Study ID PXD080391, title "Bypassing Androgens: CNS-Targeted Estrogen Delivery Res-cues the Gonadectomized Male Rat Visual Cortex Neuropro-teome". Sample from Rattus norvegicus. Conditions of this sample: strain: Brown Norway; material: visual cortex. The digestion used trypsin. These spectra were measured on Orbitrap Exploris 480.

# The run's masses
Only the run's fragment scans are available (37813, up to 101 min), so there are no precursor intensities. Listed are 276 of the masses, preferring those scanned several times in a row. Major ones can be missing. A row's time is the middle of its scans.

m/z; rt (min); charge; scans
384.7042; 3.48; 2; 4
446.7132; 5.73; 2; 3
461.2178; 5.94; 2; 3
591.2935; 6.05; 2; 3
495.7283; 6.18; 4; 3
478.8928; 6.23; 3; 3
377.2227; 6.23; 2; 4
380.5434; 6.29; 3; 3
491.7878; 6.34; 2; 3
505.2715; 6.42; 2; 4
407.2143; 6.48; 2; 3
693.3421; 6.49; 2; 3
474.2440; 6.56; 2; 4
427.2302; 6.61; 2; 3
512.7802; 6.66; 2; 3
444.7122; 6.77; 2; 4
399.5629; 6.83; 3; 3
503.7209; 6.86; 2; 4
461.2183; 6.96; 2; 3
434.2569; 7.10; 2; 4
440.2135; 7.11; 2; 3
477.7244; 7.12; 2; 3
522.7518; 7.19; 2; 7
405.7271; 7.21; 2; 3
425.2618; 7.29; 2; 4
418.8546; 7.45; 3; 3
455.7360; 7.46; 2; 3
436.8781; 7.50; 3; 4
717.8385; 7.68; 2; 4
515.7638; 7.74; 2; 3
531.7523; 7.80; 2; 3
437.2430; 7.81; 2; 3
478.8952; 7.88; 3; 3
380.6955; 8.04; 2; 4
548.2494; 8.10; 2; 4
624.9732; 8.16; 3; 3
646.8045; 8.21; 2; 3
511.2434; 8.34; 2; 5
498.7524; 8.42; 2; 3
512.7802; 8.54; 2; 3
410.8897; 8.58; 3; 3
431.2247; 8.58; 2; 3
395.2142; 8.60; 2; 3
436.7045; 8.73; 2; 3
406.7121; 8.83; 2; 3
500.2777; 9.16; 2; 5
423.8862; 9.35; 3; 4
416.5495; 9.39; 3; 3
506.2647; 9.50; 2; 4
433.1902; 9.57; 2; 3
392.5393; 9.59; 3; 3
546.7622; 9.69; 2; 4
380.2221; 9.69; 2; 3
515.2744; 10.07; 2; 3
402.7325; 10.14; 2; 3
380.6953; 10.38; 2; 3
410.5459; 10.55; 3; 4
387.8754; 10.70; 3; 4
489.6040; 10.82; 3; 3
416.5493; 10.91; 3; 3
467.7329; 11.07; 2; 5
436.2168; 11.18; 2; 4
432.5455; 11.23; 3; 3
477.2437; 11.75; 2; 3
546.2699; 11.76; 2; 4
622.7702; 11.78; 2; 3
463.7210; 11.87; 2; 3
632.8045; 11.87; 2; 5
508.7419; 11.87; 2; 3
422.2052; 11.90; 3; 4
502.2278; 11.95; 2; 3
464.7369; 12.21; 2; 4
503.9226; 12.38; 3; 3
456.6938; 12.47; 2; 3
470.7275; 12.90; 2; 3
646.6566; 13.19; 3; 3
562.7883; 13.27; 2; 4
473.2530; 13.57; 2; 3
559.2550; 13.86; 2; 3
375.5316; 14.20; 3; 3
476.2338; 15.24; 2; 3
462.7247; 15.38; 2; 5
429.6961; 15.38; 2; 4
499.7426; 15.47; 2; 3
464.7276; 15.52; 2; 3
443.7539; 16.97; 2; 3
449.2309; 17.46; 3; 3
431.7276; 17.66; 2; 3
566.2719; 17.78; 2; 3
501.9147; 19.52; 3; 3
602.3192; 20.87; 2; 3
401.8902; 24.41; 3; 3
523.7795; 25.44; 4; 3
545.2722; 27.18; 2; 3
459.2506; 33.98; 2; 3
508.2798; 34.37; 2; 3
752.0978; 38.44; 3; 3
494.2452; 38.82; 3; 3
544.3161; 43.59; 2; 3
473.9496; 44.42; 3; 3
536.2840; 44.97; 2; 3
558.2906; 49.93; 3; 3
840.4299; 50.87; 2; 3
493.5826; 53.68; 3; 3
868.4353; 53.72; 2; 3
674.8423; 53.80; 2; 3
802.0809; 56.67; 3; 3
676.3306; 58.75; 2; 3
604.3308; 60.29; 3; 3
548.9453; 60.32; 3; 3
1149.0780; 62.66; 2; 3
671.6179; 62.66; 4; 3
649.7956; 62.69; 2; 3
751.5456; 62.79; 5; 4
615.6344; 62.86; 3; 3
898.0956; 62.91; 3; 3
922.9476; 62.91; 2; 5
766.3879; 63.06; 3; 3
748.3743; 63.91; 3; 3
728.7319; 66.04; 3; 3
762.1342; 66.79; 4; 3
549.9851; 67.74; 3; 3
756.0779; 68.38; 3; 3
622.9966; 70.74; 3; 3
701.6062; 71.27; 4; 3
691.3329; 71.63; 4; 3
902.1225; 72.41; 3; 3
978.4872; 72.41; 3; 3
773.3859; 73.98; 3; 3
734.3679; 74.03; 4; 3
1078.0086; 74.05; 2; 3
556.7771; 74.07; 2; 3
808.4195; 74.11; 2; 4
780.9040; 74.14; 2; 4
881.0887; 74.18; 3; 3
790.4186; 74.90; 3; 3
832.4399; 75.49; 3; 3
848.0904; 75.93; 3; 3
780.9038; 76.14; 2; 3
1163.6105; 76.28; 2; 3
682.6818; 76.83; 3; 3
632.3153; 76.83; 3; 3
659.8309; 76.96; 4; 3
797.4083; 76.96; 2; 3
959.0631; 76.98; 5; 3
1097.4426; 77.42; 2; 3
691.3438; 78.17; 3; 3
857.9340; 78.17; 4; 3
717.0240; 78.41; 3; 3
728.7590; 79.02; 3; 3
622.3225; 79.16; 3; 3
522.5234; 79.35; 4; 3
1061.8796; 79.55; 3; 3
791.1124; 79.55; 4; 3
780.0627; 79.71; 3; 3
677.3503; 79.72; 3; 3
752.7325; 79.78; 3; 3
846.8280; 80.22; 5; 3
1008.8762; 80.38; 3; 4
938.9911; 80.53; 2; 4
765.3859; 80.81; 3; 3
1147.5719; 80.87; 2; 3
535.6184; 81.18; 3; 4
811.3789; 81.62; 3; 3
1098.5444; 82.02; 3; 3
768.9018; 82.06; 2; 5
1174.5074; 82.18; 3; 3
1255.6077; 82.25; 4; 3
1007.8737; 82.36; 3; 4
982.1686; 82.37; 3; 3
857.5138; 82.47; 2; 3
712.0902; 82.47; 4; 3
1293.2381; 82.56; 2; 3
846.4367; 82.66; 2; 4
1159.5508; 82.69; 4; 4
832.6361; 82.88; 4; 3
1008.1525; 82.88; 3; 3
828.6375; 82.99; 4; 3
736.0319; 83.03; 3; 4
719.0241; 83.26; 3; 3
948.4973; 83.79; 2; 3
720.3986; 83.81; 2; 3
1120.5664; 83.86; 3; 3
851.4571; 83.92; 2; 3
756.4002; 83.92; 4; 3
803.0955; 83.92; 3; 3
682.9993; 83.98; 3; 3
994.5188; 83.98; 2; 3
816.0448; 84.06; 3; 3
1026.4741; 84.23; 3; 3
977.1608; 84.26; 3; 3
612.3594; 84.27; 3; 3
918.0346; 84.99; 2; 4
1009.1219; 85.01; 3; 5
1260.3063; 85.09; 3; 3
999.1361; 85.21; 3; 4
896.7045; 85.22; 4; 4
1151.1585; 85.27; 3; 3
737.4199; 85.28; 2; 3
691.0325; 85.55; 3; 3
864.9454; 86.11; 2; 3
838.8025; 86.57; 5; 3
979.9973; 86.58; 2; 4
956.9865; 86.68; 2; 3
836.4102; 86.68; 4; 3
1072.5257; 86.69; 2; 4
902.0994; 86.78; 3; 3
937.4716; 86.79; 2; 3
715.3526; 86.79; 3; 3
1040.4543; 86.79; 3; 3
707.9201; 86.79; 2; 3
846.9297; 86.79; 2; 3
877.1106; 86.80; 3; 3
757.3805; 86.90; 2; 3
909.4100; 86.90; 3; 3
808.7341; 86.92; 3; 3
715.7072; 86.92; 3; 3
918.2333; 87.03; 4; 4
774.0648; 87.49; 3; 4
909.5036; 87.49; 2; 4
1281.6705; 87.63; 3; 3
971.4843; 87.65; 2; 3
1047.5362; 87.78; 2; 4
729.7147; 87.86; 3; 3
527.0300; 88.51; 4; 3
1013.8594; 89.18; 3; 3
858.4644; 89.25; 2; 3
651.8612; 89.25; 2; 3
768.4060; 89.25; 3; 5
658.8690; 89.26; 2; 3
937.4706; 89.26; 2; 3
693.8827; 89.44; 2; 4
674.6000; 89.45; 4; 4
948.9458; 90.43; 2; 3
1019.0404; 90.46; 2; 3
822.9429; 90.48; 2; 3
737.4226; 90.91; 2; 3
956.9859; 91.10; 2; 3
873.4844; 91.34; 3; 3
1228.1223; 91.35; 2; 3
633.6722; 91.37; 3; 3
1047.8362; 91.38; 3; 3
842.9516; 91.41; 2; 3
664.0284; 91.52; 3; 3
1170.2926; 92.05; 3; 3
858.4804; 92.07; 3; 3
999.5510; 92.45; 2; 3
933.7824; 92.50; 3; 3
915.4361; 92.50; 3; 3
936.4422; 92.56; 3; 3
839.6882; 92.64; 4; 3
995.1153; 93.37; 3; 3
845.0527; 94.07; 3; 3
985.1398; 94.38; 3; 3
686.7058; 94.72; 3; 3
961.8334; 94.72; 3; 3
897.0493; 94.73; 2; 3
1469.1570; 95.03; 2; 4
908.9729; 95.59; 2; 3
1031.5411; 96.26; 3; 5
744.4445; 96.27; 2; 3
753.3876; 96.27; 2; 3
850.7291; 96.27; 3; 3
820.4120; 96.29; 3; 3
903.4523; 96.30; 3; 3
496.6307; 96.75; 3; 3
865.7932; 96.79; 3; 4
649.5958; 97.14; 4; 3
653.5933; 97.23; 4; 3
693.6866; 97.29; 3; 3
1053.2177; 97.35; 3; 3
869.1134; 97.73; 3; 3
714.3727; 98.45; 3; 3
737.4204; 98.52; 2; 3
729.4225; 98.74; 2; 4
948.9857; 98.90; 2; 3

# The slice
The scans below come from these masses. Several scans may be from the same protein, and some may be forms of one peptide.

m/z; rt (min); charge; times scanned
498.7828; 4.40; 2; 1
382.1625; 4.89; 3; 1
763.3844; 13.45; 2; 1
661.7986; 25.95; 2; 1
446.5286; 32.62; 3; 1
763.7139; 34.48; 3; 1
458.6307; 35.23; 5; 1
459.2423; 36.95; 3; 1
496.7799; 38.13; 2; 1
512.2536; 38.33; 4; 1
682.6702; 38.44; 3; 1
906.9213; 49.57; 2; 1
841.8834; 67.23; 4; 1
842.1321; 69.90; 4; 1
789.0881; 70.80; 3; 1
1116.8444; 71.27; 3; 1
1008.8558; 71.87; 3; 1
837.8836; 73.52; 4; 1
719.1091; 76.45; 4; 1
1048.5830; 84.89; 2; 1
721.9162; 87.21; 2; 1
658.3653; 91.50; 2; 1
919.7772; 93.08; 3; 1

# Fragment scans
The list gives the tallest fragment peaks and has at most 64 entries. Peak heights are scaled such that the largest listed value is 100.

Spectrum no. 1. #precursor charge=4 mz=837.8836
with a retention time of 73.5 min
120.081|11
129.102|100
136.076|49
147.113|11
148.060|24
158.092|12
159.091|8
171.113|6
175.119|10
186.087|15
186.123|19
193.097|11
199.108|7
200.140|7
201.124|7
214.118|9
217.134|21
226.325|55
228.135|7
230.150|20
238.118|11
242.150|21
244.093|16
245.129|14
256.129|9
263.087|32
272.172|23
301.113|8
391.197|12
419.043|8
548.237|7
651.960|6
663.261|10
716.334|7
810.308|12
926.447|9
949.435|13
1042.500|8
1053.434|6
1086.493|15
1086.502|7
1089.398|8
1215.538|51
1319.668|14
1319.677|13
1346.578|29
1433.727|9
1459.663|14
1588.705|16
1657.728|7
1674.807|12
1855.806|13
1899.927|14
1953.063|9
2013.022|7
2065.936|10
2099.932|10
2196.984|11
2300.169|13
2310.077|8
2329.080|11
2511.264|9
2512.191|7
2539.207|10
Explained peaks: y1 +E 148.060, y2 +D 263.087, y7 810.308, b2 +TK 230.150, b18(2+) 1042.500, b20 +MN 2329.080, b22 +PL 2539.207, int. PTG-H2O 238.118, int. PTG 256.129, int. PTGYE 548.237, int. PTGYED 663.261, imm(F) 120.081, imm(Y) 136.076, imm(W) 159.091
Assignment: TKPFPWGDGNHTLFHNPHMNPLPTGYEDE (about even, 60%) or something else (about even, 40%)

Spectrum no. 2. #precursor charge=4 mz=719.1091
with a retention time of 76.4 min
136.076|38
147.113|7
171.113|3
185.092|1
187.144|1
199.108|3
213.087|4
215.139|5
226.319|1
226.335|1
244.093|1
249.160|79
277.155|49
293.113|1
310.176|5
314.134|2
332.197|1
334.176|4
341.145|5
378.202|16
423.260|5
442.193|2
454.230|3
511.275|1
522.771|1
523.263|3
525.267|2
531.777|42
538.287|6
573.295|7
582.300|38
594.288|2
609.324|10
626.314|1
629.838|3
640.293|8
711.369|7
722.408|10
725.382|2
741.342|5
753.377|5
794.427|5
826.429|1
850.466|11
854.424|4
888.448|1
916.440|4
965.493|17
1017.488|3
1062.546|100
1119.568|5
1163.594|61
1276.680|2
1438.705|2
Explained peaks: y4 511.275, y7 +PSV 794.427, b5 573.295, imm(Y) 136.076
Assignment: TDKLDEALEDYKSILETDPSVHQAR (about even, 60%) or something else (about even, 40%)

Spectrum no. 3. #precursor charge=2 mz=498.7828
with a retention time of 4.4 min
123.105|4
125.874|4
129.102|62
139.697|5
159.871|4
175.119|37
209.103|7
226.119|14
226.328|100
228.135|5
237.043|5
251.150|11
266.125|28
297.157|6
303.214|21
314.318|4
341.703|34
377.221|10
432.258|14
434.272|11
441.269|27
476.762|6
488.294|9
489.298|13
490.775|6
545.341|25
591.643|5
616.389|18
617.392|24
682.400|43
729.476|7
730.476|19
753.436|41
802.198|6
Explained peaks: y1 +R 175.119, y4 +GLS 432.258, y5 +L 545.341, y6 +H 682.400, y6(2+) 341.703, b3-H2O 297.157
Assignment: KGEHLGLSR (almost certain, 99%)

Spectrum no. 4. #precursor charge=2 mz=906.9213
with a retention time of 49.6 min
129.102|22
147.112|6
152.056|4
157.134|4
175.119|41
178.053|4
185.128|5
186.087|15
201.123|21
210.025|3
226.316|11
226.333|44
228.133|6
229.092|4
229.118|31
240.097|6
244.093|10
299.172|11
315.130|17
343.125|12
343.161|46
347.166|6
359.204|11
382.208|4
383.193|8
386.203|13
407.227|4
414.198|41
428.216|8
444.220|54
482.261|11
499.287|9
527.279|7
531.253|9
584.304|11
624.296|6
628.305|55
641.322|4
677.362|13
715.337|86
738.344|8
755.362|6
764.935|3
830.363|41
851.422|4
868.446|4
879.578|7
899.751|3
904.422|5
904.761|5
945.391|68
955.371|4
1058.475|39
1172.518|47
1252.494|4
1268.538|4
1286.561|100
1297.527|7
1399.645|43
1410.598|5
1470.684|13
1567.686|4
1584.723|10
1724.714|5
Explained peaks: y1 +R 175.119, y3 +GD 347.166, y4 +P 444.220, y5 +S 531.253, y6 +P 628.305, y7 +S 715.337, y8 +D 830.363, y9 +D 945.391, y10 +L 1058.475, y11 +N 1172.518, y12 +N 1286.561, y13 +L 1399.645, y14 +A 1470.684, y15 +N 1584.723, b2 +VE 229.118, b3 +N 343.161, b4 +A 414.198, b5 +L 527.279, b6 +N 641.322, b7 +N 755.362, b8 +L 868.446, y15-NH3 1567.686, b6-NH3 624.296, b7-NH3 738.344, b8-NH3 851.422, a2 201.123, a4 386.203, a5 499.287, int. AL-CO 157.134, int. AL 185.128, int. NA 186.087, int. LN 228.133, int. NN 229.092, int. EN 244.093, int. NAL 299.172, int. ENA 315.130, int. ENAL 428.216
Assignment: VENALNNLDDSPSPGDR (almost certain, 99%)

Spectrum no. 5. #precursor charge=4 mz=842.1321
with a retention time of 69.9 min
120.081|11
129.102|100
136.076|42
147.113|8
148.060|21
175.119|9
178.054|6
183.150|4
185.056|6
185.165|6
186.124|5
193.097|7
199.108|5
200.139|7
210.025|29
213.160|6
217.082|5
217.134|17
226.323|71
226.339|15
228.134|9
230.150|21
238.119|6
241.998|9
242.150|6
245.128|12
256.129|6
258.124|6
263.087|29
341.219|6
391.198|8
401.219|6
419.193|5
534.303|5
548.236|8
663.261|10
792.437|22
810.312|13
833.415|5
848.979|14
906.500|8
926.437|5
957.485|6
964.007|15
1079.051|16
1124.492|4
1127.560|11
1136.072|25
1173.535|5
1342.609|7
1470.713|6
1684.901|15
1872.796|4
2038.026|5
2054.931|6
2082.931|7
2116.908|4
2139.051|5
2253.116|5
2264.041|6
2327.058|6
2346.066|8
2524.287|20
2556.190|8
Explained peaks: y1 +E 148.060, y2 +D 263.087, y7 810.312, b2 +TK 230.150, b20 2346.066, b20(2+) 1173.535, b22 +PL 2556.190, y19-H2O(2+) 1124.492, int. PTG-H2O 238.119, int. PTG 256.129, int. PTGY 419.193, int. PTGYE 548.236, int. PTGYED 663.261, imm(F) 120.081, imm(Y) 136.076
Assignment: TKPFPWGDGNHTLFHN(deam)PHM(ox)NPLPTGYEDE (less likely, 15%) or TKPFPWGDGN(deam)HTLFHNPHM(ox)NPLPTGYEDE (less likely, 15%) or TKPFPWGDGNHTLFHNPHM(ox)N(deam)PLPTGYEDE (less likely, 15%) or TKPFPWGDGNHTLFHNPHM(ox)NPLPTGYEDE as its M+1 isotope (less likely, 10%) or something else (about even, 45%)

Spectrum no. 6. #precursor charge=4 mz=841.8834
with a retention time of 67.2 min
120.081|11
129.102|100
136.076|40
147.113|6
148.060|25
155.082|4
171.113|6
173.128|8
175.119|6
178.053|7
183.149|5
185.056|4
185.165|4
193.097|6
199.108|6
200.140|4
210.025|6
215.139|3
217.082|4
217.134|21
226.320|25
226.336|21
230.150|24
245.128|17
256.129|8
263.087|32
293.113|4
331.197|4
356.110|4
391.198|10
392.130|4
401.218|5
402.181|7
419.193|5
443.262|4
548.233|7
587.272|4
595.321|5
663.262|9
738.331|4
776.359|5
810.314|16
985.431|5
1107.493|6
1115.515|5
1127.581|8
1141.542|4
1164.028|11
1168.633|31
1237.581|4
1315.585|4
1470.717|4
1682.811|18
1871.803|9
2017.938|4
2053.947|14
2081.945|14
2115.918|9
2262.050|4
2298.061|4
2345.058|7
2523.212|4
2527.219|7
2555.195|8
Explained peaks: y1 +E 148.060, y2 +D 263.087, y3 +E 392.130, y7 810.314, b2 +TK 230.150, b11 1237.581, b20 2345.058, b22 +PL 2555.195, b19-NH3(2+) 1107.493, b20-H2O(2+) 1164.028, a22 2527.219, int. PTG 256.129, int. PTGY 419.193, int. PTGYE 548.233, int. PTGYED 663.262, imm(F) 120.081, imm(Y) 136.076
Assignment: TKPFPWGDGNHTLFHNPHM(ox)NPLPTGYEDE (highly likely, 90%)

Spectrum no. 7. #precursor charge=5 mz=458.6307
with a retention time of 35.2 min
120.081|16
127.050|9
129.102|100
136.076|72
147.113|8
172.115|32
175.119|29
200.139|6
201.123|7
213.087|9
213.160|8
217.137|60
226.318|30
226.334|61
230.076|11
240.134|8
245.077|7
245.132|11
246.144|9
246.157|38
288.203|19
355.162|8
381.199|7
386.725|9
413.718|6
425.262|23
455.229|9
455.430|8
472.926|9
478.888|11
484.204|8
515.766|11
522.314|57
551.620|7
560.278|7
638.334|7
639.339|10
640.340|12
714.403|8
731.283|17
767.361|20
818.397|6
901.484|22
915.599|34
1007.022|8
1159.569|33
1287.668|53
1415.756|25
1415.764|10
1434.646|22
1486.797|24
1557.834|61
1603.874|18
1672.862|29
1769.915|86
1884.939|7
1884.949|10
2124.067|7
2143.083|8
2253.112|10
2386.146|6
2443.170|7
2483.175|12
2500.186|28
Explained peaks: y1 +R 175.119, y2 +L 288.203, y3 +H 425.262, y4 +P 522.314, b3 +SRH 381.199, b11 1434.646, b11(3+) 478.888, b12(2+) +V 767.361, precursor-NH3(5+) 455.229, imm(F) 120.081, imm(Y) 136.076, precursor-NH3(5+) iso1 455.430
Assignment: SRHEEHERPEFVAYPHLR (highly likely, 90%)

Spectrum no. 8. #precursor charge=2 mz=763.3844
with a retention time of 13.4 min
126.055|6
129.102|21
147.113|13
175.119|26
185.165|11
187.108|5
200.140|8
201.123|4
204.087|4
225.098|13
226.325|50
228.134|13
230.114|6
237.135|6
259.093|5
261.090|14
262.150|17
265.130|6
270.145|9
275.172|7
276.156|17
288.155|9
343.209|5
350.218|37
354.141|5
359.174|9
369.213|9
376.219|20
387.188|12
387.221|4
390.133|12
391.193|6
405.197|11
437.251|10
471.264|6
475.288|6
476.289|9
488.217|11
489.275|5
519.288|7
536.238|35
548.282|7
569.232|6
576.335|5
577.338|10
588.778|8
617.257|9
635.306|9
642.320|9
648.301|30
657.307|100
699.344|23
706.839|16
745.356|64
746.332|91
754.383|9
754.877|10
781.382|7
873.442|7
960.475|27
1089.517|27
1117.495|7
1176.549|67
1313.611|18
Explained peaks: y1 +R 175.119, y2 +S 262.150, y3 +E 391.193, y4 +K 519.288, y7 +QPE 873.442, y8 +S 960.475, y9 +E 1089.517, y10 +S 1176.549, y10(2+) 588.778, y11 +H 1313.611, y11(2+) 657.307, y12(2+) +V 706.839, b3 +IVH 350.218, b4 +S 437.251, b7 +ESQ 781.382, y11-H2O(2+) 648.301, b5-H2O 548.282, a2 185.165, precursor-H2O(2+) 754.383, precursor-NH3(2+) 754.877, int. HS 225.098, int. VH 237.135, int. HSE 354.141, int. EKE 387.188
Assignment: IVHSESQPEKESR (almost certain, 99%)

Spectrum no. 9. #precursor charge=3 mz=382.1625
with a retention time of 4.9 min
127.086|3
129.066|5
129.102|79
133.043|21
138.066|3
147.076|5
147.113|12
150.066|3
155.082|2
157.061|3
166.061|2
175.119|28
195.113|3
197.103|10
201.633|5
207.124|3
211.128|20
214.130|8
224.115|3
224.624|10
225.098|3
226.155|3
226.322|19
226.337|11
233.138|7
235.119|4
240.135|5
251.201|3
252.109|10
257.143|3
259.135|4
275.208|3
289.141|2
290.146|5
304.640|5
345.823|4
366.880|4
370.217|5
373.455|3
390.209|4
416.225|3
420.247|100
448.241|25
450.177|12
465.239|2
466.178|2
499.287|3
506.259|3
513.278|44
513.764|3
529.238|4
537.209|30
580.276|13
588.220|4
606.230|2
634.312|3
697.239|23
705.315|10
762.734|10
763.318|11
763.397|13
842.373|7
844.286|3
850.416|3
Explained peaks: y1 +R 175.119, y2 +D 290.146, y3 +C(cam) 450.177, y4 +S 537.209, y5 +C(cam) 697.239, y7(2+) +PH 466.178, b2 +GR 214.130, b4 +PH 448.241, b4(2+) 224.624, b5(2+) +C(cam) 304.640, b2-NH3 197.103, a4 420.247, imm(C(cam)) 133.043
Assignment: GRPHC(cam)SC(cam)DR (almost certain, 99%)

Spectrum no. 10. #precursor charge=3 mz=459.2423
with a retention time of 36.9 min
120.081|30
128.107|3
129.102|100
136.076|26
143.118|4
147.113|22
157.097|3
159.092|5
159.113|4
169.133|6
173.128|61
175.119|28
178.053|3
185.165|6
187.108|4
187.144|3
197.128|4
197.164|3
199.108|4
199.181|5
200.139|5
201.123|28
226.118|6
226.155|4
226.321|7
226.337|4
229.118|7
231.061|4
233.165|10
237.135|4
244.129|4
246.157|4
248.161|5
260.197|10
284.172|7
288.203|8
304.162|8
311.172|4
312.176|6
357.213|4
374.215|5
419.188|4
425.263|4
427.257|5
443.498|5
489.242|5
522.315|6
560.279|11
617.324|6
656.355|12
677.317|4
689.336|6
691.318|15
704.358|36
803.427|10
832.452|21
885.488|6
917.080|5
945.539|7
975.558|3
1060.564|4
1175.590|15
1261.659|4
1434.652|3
Explained peaks: y1 +R 175.119, y2 +A 246.157, y5 +EEL 617.324, y6 +S 704.358, y7 +K 832.452, y8 +L 945.539, y9 +D 1060.564, y10 +D 1175.590, b2 +TV 201.123, a2 173.128, int. DLK 357.213
Assignment: TVDDLKSEELAR (almost certain, 99%)
Likely also present: DLMADAQR (2+), giving b2 229.118, y3 374.215, y4 489.242, y5 560.279, y6 691.318

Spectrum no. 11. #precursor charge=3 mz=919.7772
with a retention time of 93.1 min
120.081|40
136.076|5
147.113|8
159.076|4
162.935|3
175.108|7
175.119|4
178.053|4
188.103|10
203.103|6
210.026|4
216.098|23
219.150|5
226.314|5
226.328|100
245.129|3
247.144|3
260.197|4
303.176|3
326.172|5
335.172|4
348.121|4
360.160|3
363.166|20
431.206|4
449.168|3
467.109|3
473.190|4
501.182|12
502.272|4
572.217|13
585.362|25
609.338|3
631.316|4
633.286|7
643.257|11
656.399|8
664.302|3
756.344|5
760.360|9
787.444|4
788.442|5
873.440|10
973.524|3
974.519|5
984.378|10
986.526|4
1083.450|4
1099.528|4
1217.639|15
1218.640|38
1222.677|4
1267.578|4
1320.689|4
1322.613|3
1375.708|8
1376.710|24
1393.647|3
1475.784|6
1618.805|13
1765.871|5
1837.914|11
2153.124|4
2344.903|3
Explained peaks: y1 +R 175.119, y2 +Q 303.176, y4 +AQ 502.272, y5 +E 631.316, y6 +E 760.360, y7 +L 873.440, y8 +L 986.526, y11 +DEY 1393.647, y13 +PK 1618.805, y14 +F 1765.871, b2 +TT 203.103, b4 +MD 449.168, a2 175.108, int. TMD 348.121, int. MDL 360.160, int. PKDEY 633.286, imm(F) 120.081, imm(Y) 136.076
Assignment: TTMDLMEGIFPKDEYLLEEAQQR (almost certain, 99%)

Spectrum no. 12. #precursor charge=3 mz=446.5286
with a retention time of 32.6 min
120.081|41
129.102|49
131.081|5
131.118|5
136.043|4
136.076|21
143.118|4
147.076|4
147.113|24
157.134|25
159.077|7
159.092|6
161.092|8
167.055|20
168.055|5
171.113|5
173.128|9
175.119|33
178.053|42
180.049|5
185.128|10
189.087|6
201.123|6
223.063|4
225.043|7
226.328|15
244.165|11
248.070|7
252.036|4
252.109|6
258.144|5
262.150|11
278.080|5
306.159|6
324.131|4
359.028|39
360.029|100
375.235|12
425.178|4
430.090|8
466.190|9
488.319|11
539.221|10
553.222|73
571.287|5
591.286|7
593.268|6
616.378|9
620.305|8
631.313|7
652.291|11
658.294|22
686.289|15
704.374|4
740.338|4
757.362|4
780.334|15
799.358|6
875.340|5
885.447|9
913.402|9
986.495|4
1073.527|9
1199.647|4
Explained peaks: y1 +R 175.119, y2 +M 306.159, y3 +C(cam) 466.190, y4 +S 553.222, y5 +V 652.291, y6 +F 799.358, y7 +N 913.402, b2 +TG 159.077, b4 +EH 425.178, b5 +N 539.221, b6 +F 686.289, a2 131.081, a6 658.294, int. GEH 324.131, imm(F) 120.081
Assignment: TGEHNFVSC(cam)MR (almost certain, 99%)

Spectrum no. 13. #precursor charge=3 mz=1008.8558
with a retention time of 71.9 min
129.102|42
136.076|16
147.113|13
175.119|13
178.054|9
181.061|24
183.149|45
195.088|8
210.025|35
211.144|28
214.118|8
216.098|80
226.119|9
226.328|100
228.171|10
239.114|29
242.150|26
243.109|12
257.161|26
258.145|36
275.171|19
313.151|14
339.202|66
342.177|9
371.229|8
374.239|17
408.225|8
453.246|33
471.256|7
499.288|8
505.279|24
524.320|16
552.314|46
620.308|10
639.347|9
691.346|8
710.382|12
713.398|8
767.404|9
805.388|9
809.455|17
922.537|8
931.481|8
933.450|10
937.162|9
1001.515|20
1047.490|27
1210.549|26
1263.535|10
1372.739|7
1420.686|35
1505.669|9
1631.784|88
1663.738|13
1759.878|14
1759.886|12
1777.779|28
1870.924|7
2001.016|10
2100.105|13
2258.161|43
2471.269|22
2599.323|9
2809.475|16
Explained peaks: y1 +K 147.113, y2 +Q 275.171, y3 +V 374.239, y4 +M 505.279, y5 +D 620.308, y6 +A 691.346, y7 +N 805.388, y8 +Q 933.450, y9 +N 1047.490, y10 +Y 1210.549, y12 +PL 1420.686, y14 +PN 1631.784, y15 +K 1759.878, y17 +LQ 2001.016, y18 +V 2100.105, y20 +SA 2258.161, y22 +NV 2471.269, y23 +Q 2599.323, y25 +PL 2809.475, y25(3+) 937.162, b2 +SQ 216.098, b3 +P 313.151, b7 767.404, y1-H2O 129.102, y2-H2O 257.161, y2-NH3 258.145, y16-NH3 1870.924, b4-H2O 408.225, int. PL-CO 183.149, int. PL 211.144, int. NV 214.118, int. QP 226.119, int. LQ 242.150, int. QN 243.109, int. QPL 339.202, int. QNV 342.177, int. SAVL 371.229, int. PLQN 453.246, int. PLQNV 552.314, int. PLQNVS 639.347, imm(Y) 136.076
Assignment: SQPLQNVSAVLQKPNPLYNQNADMVQK (almost certain, 99%)

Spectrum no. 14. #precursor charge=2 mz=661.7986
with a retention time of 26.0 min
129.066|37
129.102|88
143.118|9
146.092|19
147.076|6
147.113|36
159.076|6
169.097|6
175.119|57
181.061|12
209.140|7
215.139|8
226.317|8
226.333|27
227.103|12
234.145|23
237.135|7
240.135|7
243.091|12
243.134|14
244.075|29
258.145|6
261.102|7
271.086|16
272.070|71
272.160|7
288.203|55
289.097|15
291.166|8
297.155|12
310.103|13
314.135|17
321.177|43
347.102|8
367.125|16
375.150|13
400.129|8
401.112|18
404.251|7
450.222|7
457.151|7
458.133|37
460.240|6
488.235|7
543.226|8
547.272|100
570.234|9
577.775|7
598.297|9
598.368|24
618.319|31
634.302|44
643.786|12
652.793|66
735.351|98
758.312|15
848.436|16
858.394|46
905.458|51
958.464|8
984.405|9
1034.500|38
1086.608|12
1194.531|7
Explained peaks: y1 +K 147.113, y2 +S 234.145, y3 +S 321.177, y4 +E 450.222, y5 +P 547.272, y6 +S 634.302, y7 +T 735.351, y8 +I 848.436, y9 +G 905.458, y10 +E 1034.500, y11 +C(cam) 1194.531, b2 +QC(cam) 289.097, y1-H2O 129.102, b2-H2O 271.086, b2-NH3 272.070, b3-H2O 400.129, b3-NH3 401.112, b4-H2O 457.151, b4-NH3 458.133, b5-H2O 570.234, b7-H2O 758.312, b9-H2O 984.405, a2 261.102, precursor-H2O(2+) 652.793, int. IT 215.139, int. PE 227.103, int. GIT 272.160, int. SPE 314.135, int. C(cam)EG 347.102
Assignment: QC(cam)EGITSPESSK (almost certain, 99%)

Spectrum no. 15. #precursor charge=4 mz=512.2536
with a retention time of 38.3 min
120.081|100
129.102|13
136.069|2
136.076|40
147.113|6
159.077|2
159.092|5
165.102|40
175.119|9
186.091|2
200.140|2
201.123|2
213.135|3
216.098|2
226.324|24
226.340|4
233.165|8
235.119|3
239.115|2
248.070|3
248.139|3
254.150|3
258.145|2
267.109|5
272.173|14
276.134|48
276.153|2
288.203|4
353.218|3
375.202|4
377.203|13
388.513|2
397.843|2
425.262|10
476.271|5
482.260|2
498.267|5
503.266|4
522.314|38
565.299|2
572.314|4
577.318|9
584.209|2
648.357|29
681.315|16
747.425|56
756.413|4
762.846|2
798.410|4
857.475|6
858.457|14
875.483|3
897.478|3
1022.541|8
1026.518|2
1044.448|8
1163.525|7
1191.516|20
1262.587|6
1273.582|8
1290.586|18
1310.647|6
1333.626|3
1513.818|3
Against scan 7, the neutral mass is about 243.13 Da lighter. Shared peaks include that scan's y1, y2, y3 and y4. Shifted by that mass, divided by the ion's charge: that scan's b11 to 1191.516 (b9 here), b11(3+) to 397.843 (b9(3+) here).
Explained peaks: y1 +R 175.119, y2 +L 288.203, y3 +H 425.262, y3(2+) 213.135, y4 +P 522.314, y6 +AY 756.413, b2 +HE 267.109, b8 1044.448, b9 +F 1191.516, b9(3+) 397.843, b10 +V 1290.586, b11(2+) +A 681.315, b12(2+) +Y 762.846, a2 239.115, a9 1163.525, a10 1262.587, int. PH 235.119, imm(F) 120.081, imm(Y) 136.076
Assignment: HEEHERPEFVAYPHLR (almost certain, 99%)

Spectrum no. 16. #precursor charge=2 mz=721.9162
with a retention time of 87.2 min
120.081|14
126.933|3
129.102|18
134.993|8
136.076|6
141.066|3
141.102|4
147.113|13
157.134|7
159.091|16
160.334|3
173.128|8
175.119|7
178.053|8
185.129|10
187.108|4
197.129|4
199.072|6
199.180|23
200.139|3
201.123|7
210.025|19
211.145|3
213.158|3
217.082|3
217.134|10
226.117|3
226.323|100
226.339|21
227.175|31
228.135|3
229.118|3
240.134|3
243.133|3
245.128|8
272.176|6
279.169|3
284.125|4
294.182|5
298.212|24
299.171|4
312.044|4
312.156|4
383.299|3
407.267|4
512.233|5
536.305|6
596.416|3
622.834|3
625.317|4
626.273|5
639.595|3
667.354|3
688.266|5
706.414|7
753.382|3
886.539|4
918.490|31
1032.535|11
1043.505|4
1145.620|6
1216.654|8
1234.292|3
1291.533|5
Explained peaks: y1 +K 147.113, y2 +F 294.182, y3 +L 407.267, y4 +E 536.305, y6 +AV 706.414, y8 +PD 918.490, y9 +N 1032.535, y10 +L 1145.620, y11 +A 1216.654, b2 +LL 227.175, b3 +A 298.212, y1-H2O 129.102, a2 199.180, int. PDA 284.125, int. ALN 299.171, int. PDAVE 512.233, int. PDAVEL 625.317, imm(F) 120.081
Assignment: LLALNPDAVELFK (almost certain, 99%)

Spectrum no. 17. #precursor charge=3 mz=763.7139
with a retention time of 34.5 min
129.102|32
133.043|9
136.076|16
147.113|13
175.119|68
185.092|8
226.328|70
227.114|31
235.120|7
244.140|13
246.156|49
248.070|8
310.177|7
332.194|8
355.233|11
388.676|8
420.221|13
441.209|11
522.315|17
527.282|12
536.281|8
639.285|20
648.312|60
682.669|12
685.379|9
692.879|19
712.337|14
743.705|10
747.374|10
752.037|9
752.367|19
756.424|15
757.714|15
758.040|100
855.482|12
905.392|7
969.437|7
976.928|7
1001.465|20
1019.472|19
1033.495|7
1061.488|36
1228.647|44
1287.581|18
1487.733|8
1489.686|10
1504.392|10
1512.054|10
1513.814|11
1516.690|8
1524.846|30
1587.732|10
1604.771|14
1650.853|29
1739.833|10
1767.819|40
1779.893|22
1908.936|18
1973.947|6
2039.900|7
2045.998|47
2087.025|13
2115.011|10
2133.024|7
Relative to scan 15, the neutral mass is about 243.13 Da heavier. Recurring here: that scan's y1 and y4. Moved by the same mass: that scan's b8 to 1287.581 (b10 here).
Explained peaks: y1 +R 175.119, y4 +PHL 522.315, y5 +Y 685.379, y7 +VA 855.482, y10 +PEF 1228.647, y11(2+) +R 692.879, y13 +HE 1650.853, y14 +E 1779.893, y15 +E 1908.936, y16 +H 2045.998, y16(3+) 682.669, b2 +SR 244.140, b5 +HEE 639.285, b6(2+) +H 388.676, b7 +E 905.392, b8 +R 1061.488, b10 +PE 1287.581, b13 +FVA 1604.771, b14 +Y 1767.819, b16(2+) +PH 1001.465, b17 +L 2115.011, b2-NH3 227.114, b12-NH3 1516.690, b13-NH3 1587.732, a8 1033.495, a14 1739.833, a17 2087.025, precursor-H2O(3+) 757.714, precursor-NH3(3+) 758.040, int. PH 235.120, imm(Y) 136.076
Assignment: SRHEEHERPEFVAYPHLR (almost certain, 99%)

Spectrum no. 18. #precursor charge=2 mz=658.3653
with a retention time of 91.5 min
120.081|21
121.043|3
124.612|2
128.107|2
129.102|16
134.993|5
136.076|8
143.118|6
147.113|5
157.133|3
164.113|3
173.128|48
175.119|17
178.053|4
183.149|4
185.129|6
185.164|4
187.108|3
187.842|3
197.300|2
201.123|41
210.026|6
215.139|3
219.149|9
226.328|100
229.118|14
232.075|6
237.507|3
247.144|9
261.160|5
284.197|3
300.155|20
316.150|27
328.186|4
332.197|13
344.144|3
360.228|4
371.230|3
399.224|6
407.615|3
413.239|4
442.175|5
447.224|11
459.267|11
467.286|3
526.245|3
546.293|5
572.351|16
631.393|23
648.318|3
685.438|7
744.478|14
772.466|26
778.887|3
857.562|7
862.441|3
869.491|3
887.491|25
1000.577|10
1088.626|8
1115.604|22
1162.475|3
Explained peaks: y1 +R 175.119, y4 +NAV 459.267, y5 +I 572.351, y6 +I 685.438, y7 +S 772.466, y8 +D 887.491, y9 +L 1000.577, y10 +D 1115.604, b2 +SL 201.123, b3 +D 316.150, y8-H2O 869.491, b5-H2O 526.245, a2 173.128, int. DLD 344.144
Assignment: SLDLDSIINAVR (almost certain, 99%)

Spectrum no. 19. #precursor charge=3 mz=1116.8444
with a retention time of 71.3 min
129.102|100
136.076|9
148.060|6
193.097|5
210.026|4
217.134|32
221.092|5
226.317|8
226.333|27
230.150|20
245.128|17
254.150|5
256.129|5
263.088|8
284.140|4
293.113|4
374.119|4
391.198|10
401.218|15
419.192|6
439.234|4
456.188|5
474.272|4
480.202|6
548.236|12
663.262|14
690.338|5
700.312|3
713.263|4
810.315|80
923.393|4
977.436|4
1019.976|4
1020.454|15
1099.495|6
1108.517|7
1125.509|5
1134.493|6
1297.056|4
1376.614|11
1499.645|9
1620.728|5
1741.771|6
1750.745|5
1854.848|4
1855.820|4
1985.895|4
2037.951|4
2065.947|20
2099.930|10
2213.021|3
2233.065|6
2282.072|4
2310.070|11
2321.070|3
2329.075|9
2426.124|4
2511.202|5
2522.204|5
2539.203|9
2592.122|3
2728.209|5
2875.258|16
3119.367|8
Compared with scan 6, this peptide measures about 15.99 Da lighter. Recurring here: scan 6's b2, y1, y2 and y7. Moved by the same mass: scan 6's b20 to 2329.075, b22 to 2539.203.
Explained peaks: y1 +E 148.060, y2 +D 263.088, y6 713.263, y7 +P 810.315, y8 +L 923.393, y9 +P 1020.454, y10 +N 1134.493, y13 +PHM 1499.645, y15 +HN 1750.745, y23 2592.122, y25 +PW 2875.258, y27 +PF 3119.367, b2 +TK 230.150, b4 +PF 474.272, b20 2329.075, b21 +P 2426.124, b22 +L 2539.203, y3-H2O 374.119, b19-NH3(2+) 1099.495, b22-NH3 2522.204, a22 2511.202, int. PTG 256.129, int. PTGY 419.192, int. PWGD 456.188, int. NPHM 480.202, int. PTGYE 548.236, int. PTGYED 663.262, int. PHMNPL 690.338, int. PFPWGD 700.312, imm(Y) 136.076
Assignment: TKPFPWGDGNHTLFHNPHMNPLPTGYEDE (highly likely, 90%)

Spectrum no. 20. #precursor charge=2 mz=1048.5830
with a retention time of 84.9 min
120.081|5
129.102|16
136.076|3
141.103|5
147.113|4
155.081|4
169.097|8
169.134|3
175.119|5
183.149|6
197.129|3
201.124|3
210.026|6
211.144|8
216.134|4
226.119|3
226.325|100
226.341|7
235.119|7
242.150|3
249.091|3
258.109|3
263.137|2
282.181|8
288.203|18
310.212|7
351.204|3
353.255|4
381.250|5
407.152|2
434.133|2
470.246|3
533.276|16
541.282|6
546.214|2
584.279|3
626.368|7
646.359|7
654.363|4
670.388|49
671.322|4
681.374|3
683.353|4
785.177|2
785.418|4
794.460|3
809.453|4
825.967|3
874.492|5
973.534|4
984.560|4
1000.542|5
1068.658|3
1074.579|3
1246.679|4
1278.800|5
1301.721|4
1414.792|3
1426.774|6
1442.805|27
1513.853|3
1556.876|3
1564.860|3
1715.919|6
Explained peaks: y1 +R 175.119, y2 +L 288.203, y6 670.388, y7 +D 785.418, y9 +SK 1000.542, y11 +FV 1246.679, y13 +PV 1442.805, y15 +C(cam)L 1715.919, b2 +AP 169.097, b3 +L 282.181, b4 +V 381.250, b5 +C(cam) 541.282, b6 +L 654.363, b13 1426.774, a2 141.103, a4 353.255, a6 626.368, int. PLV 310.212, int. PLVC(cam) 470.246, imm(F) 120.081
Assignment: APLVC(cam)LPVFVSKDPGLDLR (almost certain, 99%)

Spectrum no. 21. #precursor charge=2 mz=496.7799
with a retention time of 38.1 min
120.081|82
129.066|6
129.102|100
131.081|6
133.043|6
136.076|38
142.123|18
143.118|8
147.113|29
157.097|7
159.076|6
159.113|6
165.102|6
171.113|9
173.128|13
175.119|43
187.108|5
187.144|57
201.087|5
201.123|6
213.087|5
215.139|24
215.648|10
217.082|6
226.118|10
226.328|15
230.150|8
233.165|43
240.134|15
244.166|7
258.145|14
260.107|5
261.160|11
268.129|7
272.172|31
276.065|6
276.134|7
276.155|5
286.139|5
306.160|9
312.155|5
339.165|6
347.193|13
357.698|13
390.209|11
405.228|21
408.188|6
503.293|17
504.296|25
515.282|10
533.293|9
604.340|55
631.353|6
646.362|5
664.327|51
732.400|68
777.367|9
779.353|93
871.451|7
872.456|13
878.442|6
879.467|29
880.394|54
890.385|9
Explained peaks: y3 +NRT 390.209, y4 +L 503.293, y5 +T 604.340, y6 +Q 732.400, y7 +F 879.467, b2 +IF 261.160, y6-H2O(2+) 357.698, a2 233.165, imm(F) 120.081
Assignment: IFQTLNRT (highly likely, 85%) or something else (less likely, 15%)

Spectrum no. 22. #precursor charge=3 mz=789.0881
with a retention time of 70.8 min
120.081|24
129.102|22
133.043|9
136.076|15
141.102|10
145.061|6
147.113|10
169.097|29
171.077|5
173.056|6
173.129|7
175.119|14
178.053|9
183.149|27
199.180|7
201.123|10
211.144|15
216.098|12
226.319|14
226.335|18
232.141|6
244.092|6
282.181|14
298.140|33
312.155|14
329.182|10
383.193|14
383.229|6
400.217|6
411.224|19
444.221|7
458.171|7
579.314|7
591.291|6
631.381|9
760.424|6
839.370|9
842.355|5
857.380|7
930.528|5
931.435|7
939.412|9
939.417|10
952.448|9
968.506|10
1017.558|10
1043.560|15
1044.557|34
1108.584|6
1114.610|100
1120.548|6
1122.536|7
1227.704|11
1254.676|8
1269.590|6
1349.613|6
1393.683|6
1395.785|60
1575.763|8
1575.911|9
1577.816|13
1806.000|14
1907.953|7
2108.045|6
Explained peaks: y1 +K 147.113, y5 631.381, y6 +E 760.424, y8 +GL 930.528, y9 +S 1017.558, y10 +P 1114.610, y11 +L 1227.704, y13 +PA 1395.785, y17 1806.000, b2 +QS 216.098, b3 +L 329.182, b4 +A 400.217, b8 857.380, y1-H2O 129.102, b3-NH3 312.155, b4-NH3 383.193, b8-H2O 839.370, b9-H2O 952.448, b11-H2O 1120.548, int. LPA 282.181, int. PAE 298.140, int. PAEL 411.224, int. C(cam)PAE 458.171, int. PAELPA 579.314, imm(C(cam)) 133.043
Assignment: QSLAC(cam)PAELPALPSGLEKDQIK (almost certain, 99%)

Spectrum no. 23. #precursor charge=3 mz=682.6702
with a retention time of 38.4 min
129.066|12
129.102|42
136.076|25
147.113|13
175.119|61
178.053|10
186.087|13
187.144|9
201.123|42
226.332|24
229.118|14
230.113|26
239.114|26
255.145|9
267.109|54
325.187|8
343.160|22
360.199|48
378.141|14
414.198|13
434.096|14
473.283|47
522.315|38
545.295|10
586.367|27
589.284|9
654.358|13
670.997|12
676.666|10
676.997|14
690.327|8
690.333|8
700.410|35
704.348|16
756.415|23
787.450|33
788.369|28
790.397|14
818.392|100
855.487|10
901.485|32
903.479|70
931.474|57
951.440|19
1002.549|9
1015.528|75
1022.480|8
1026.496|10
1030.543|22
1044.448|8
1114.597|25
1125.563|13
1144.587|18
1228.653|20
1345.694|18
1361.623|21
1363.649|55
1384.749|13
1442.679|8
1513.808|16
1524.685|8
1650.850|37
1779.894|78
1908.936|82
The same neutral mass as scan 15, in a different charge state and at about the same time. The peaks in common include that scan's b2, b8, y1, y4 and y6.
Explained peaks: y1 +R 175.119, y4 +PHL 522.315, y6 +AY 756.415, y7 +V 855.487, y8 +F 1002.549, y10 +PE 1228.653, y11 +R 1384.749, y13 +HE 1650.850, y14 +E 1779.894, y15 +E 1908.936, b2 +HE 267.109, b8 1044.448, b11 +FVA 1361.623, b12 +Y 1524.685, b3-H2O 378.141, a2 239.114, precursor-H2O(3+) 676.666, precursor-NH3(3+) 676.997, imm(Y) 136.076
Assignment: HEEHERPEFVAYPHLR (almost certain, 99%)
Likely also present: GATLSHHNIVNNSNLIGQR (3+), giving b2 129.066, b3 230.113, y3 360.199, y4 473.283, y5 586.367, y6 700.410, b7 704.348, b8 818.392, y8 901.485, b9 931.474, y9 1015.528, b10 1030.543, y10 1114.597, b11 1144.587

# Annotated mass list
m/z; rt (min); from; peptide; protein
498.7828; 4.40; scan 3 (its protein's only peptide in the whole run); KGEHLGLSR; Znf365 (rests on one peptide)
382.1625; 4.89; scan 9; GRPHC(cam)SC(cam)DR; Agrn
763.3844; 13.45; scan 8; IVHSESQPEKESR; Shroom2
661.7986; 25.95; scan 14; QC(cam)EGITSPESSK; Ppme1
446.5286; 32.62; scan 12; TGEHNFVSC(cam)MR; Ester hydrolase C11orf54 homolog (Q5U2Q3)
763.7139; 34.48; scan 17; SRHEEHERPEFVAYPHLR; Cox6a1
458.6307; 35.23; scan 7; SRHEEHERPEFVAYPHLR; Cox6a1
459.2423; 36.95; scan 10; TVDDLKSEELAR; Shroom2
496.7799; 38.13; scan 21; IFQTLNRT; Ubac1
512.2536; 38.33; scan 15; HEEHERPEFVAYPHLR; Cox6a1
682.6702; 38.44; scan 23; HEEHERPEFVAYPHLR; Cox6a1
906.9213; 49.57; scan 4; VENALNNLDDSPSPGDR; Shroom2
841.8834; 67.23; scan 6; TKPFPWGDGNHTLFHNPHM(ox)NPLPTGYEDE; Cox6a1
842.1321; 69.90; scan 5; TKPFPWGDGNHTLFHN(deam)PHM(ox)NPLPTGYEDE (only a guess); Cox6a1, if the peptide is right
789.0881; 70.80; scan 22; QSLAC(cam)PAELPALPSGLEKDQIK; Shroom2
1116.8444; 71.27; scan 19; TKPFPWGDGNHTLFHNPHMNPLPTGYEDE; Cox6a1
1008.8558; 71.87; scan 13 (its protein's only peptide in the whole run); SQPLQNVSAVLQKPNPLYNQNADMVQK; RCG33497, isoform CRA_a (A6HDQ0) (rests on one peptide)
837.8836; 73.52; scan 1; TKPFPWGDGNHTLFHNPHMNPLPTGYEDE (uncertain); Cox6a1, if the peptide is right
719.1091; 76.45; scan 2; TDKLDEALEDYKSILETDPSVHQAR (uncertain); Ttc1, if the peptide is right
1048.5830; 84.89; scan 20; APLVC(cam)LPVFVSKDPGLDLR; Ester hydrolase C11orf54 homolog (Q5U2Q3)
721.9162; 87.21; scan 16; LLALNPDAVELFK; Ubac1
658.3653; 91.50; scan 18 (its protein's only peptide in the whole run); SLDLDSIINAVR; Krt77 (or a close relative), a contaminant (rests on one peptide)
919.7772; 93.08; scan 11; TTMDLMEGIFPKDEYLLEEAQQR; Shroom2

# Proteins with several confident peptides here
- Scans 4, 8, 10, 11 and 22: 5 peptides of Protein Shroom2 (Shroom2, Q7TP36). These scans cover residues 991-1025, 1085-1096, 1117-1139 and 1319-1335 of its 1423 residues.
- Scans 6, 7, 15, 17, 19 and 23: 3 peptides of Cytochrome c oxidase subunit 6A1, mitochondrial (Cox6a1, P10818). These scans cover residues 63-80 and 83-111 of its 111 residues. Scans 1 and 5 may belong here too.
- Scans 12 and 20: 2 peptides of Ester hydrolase C11orf54 homolog (Q5U2Q3). These scans cover residues 179-189 and 245-263 of its 315 residues.
- Scans 16 and 21: 2 peptides of Ubiquitin-associated domain-containing protein 1 (Ubac1, Q5XIR9). These scans cover residues 166-178 and 402-409 of its 409 residues.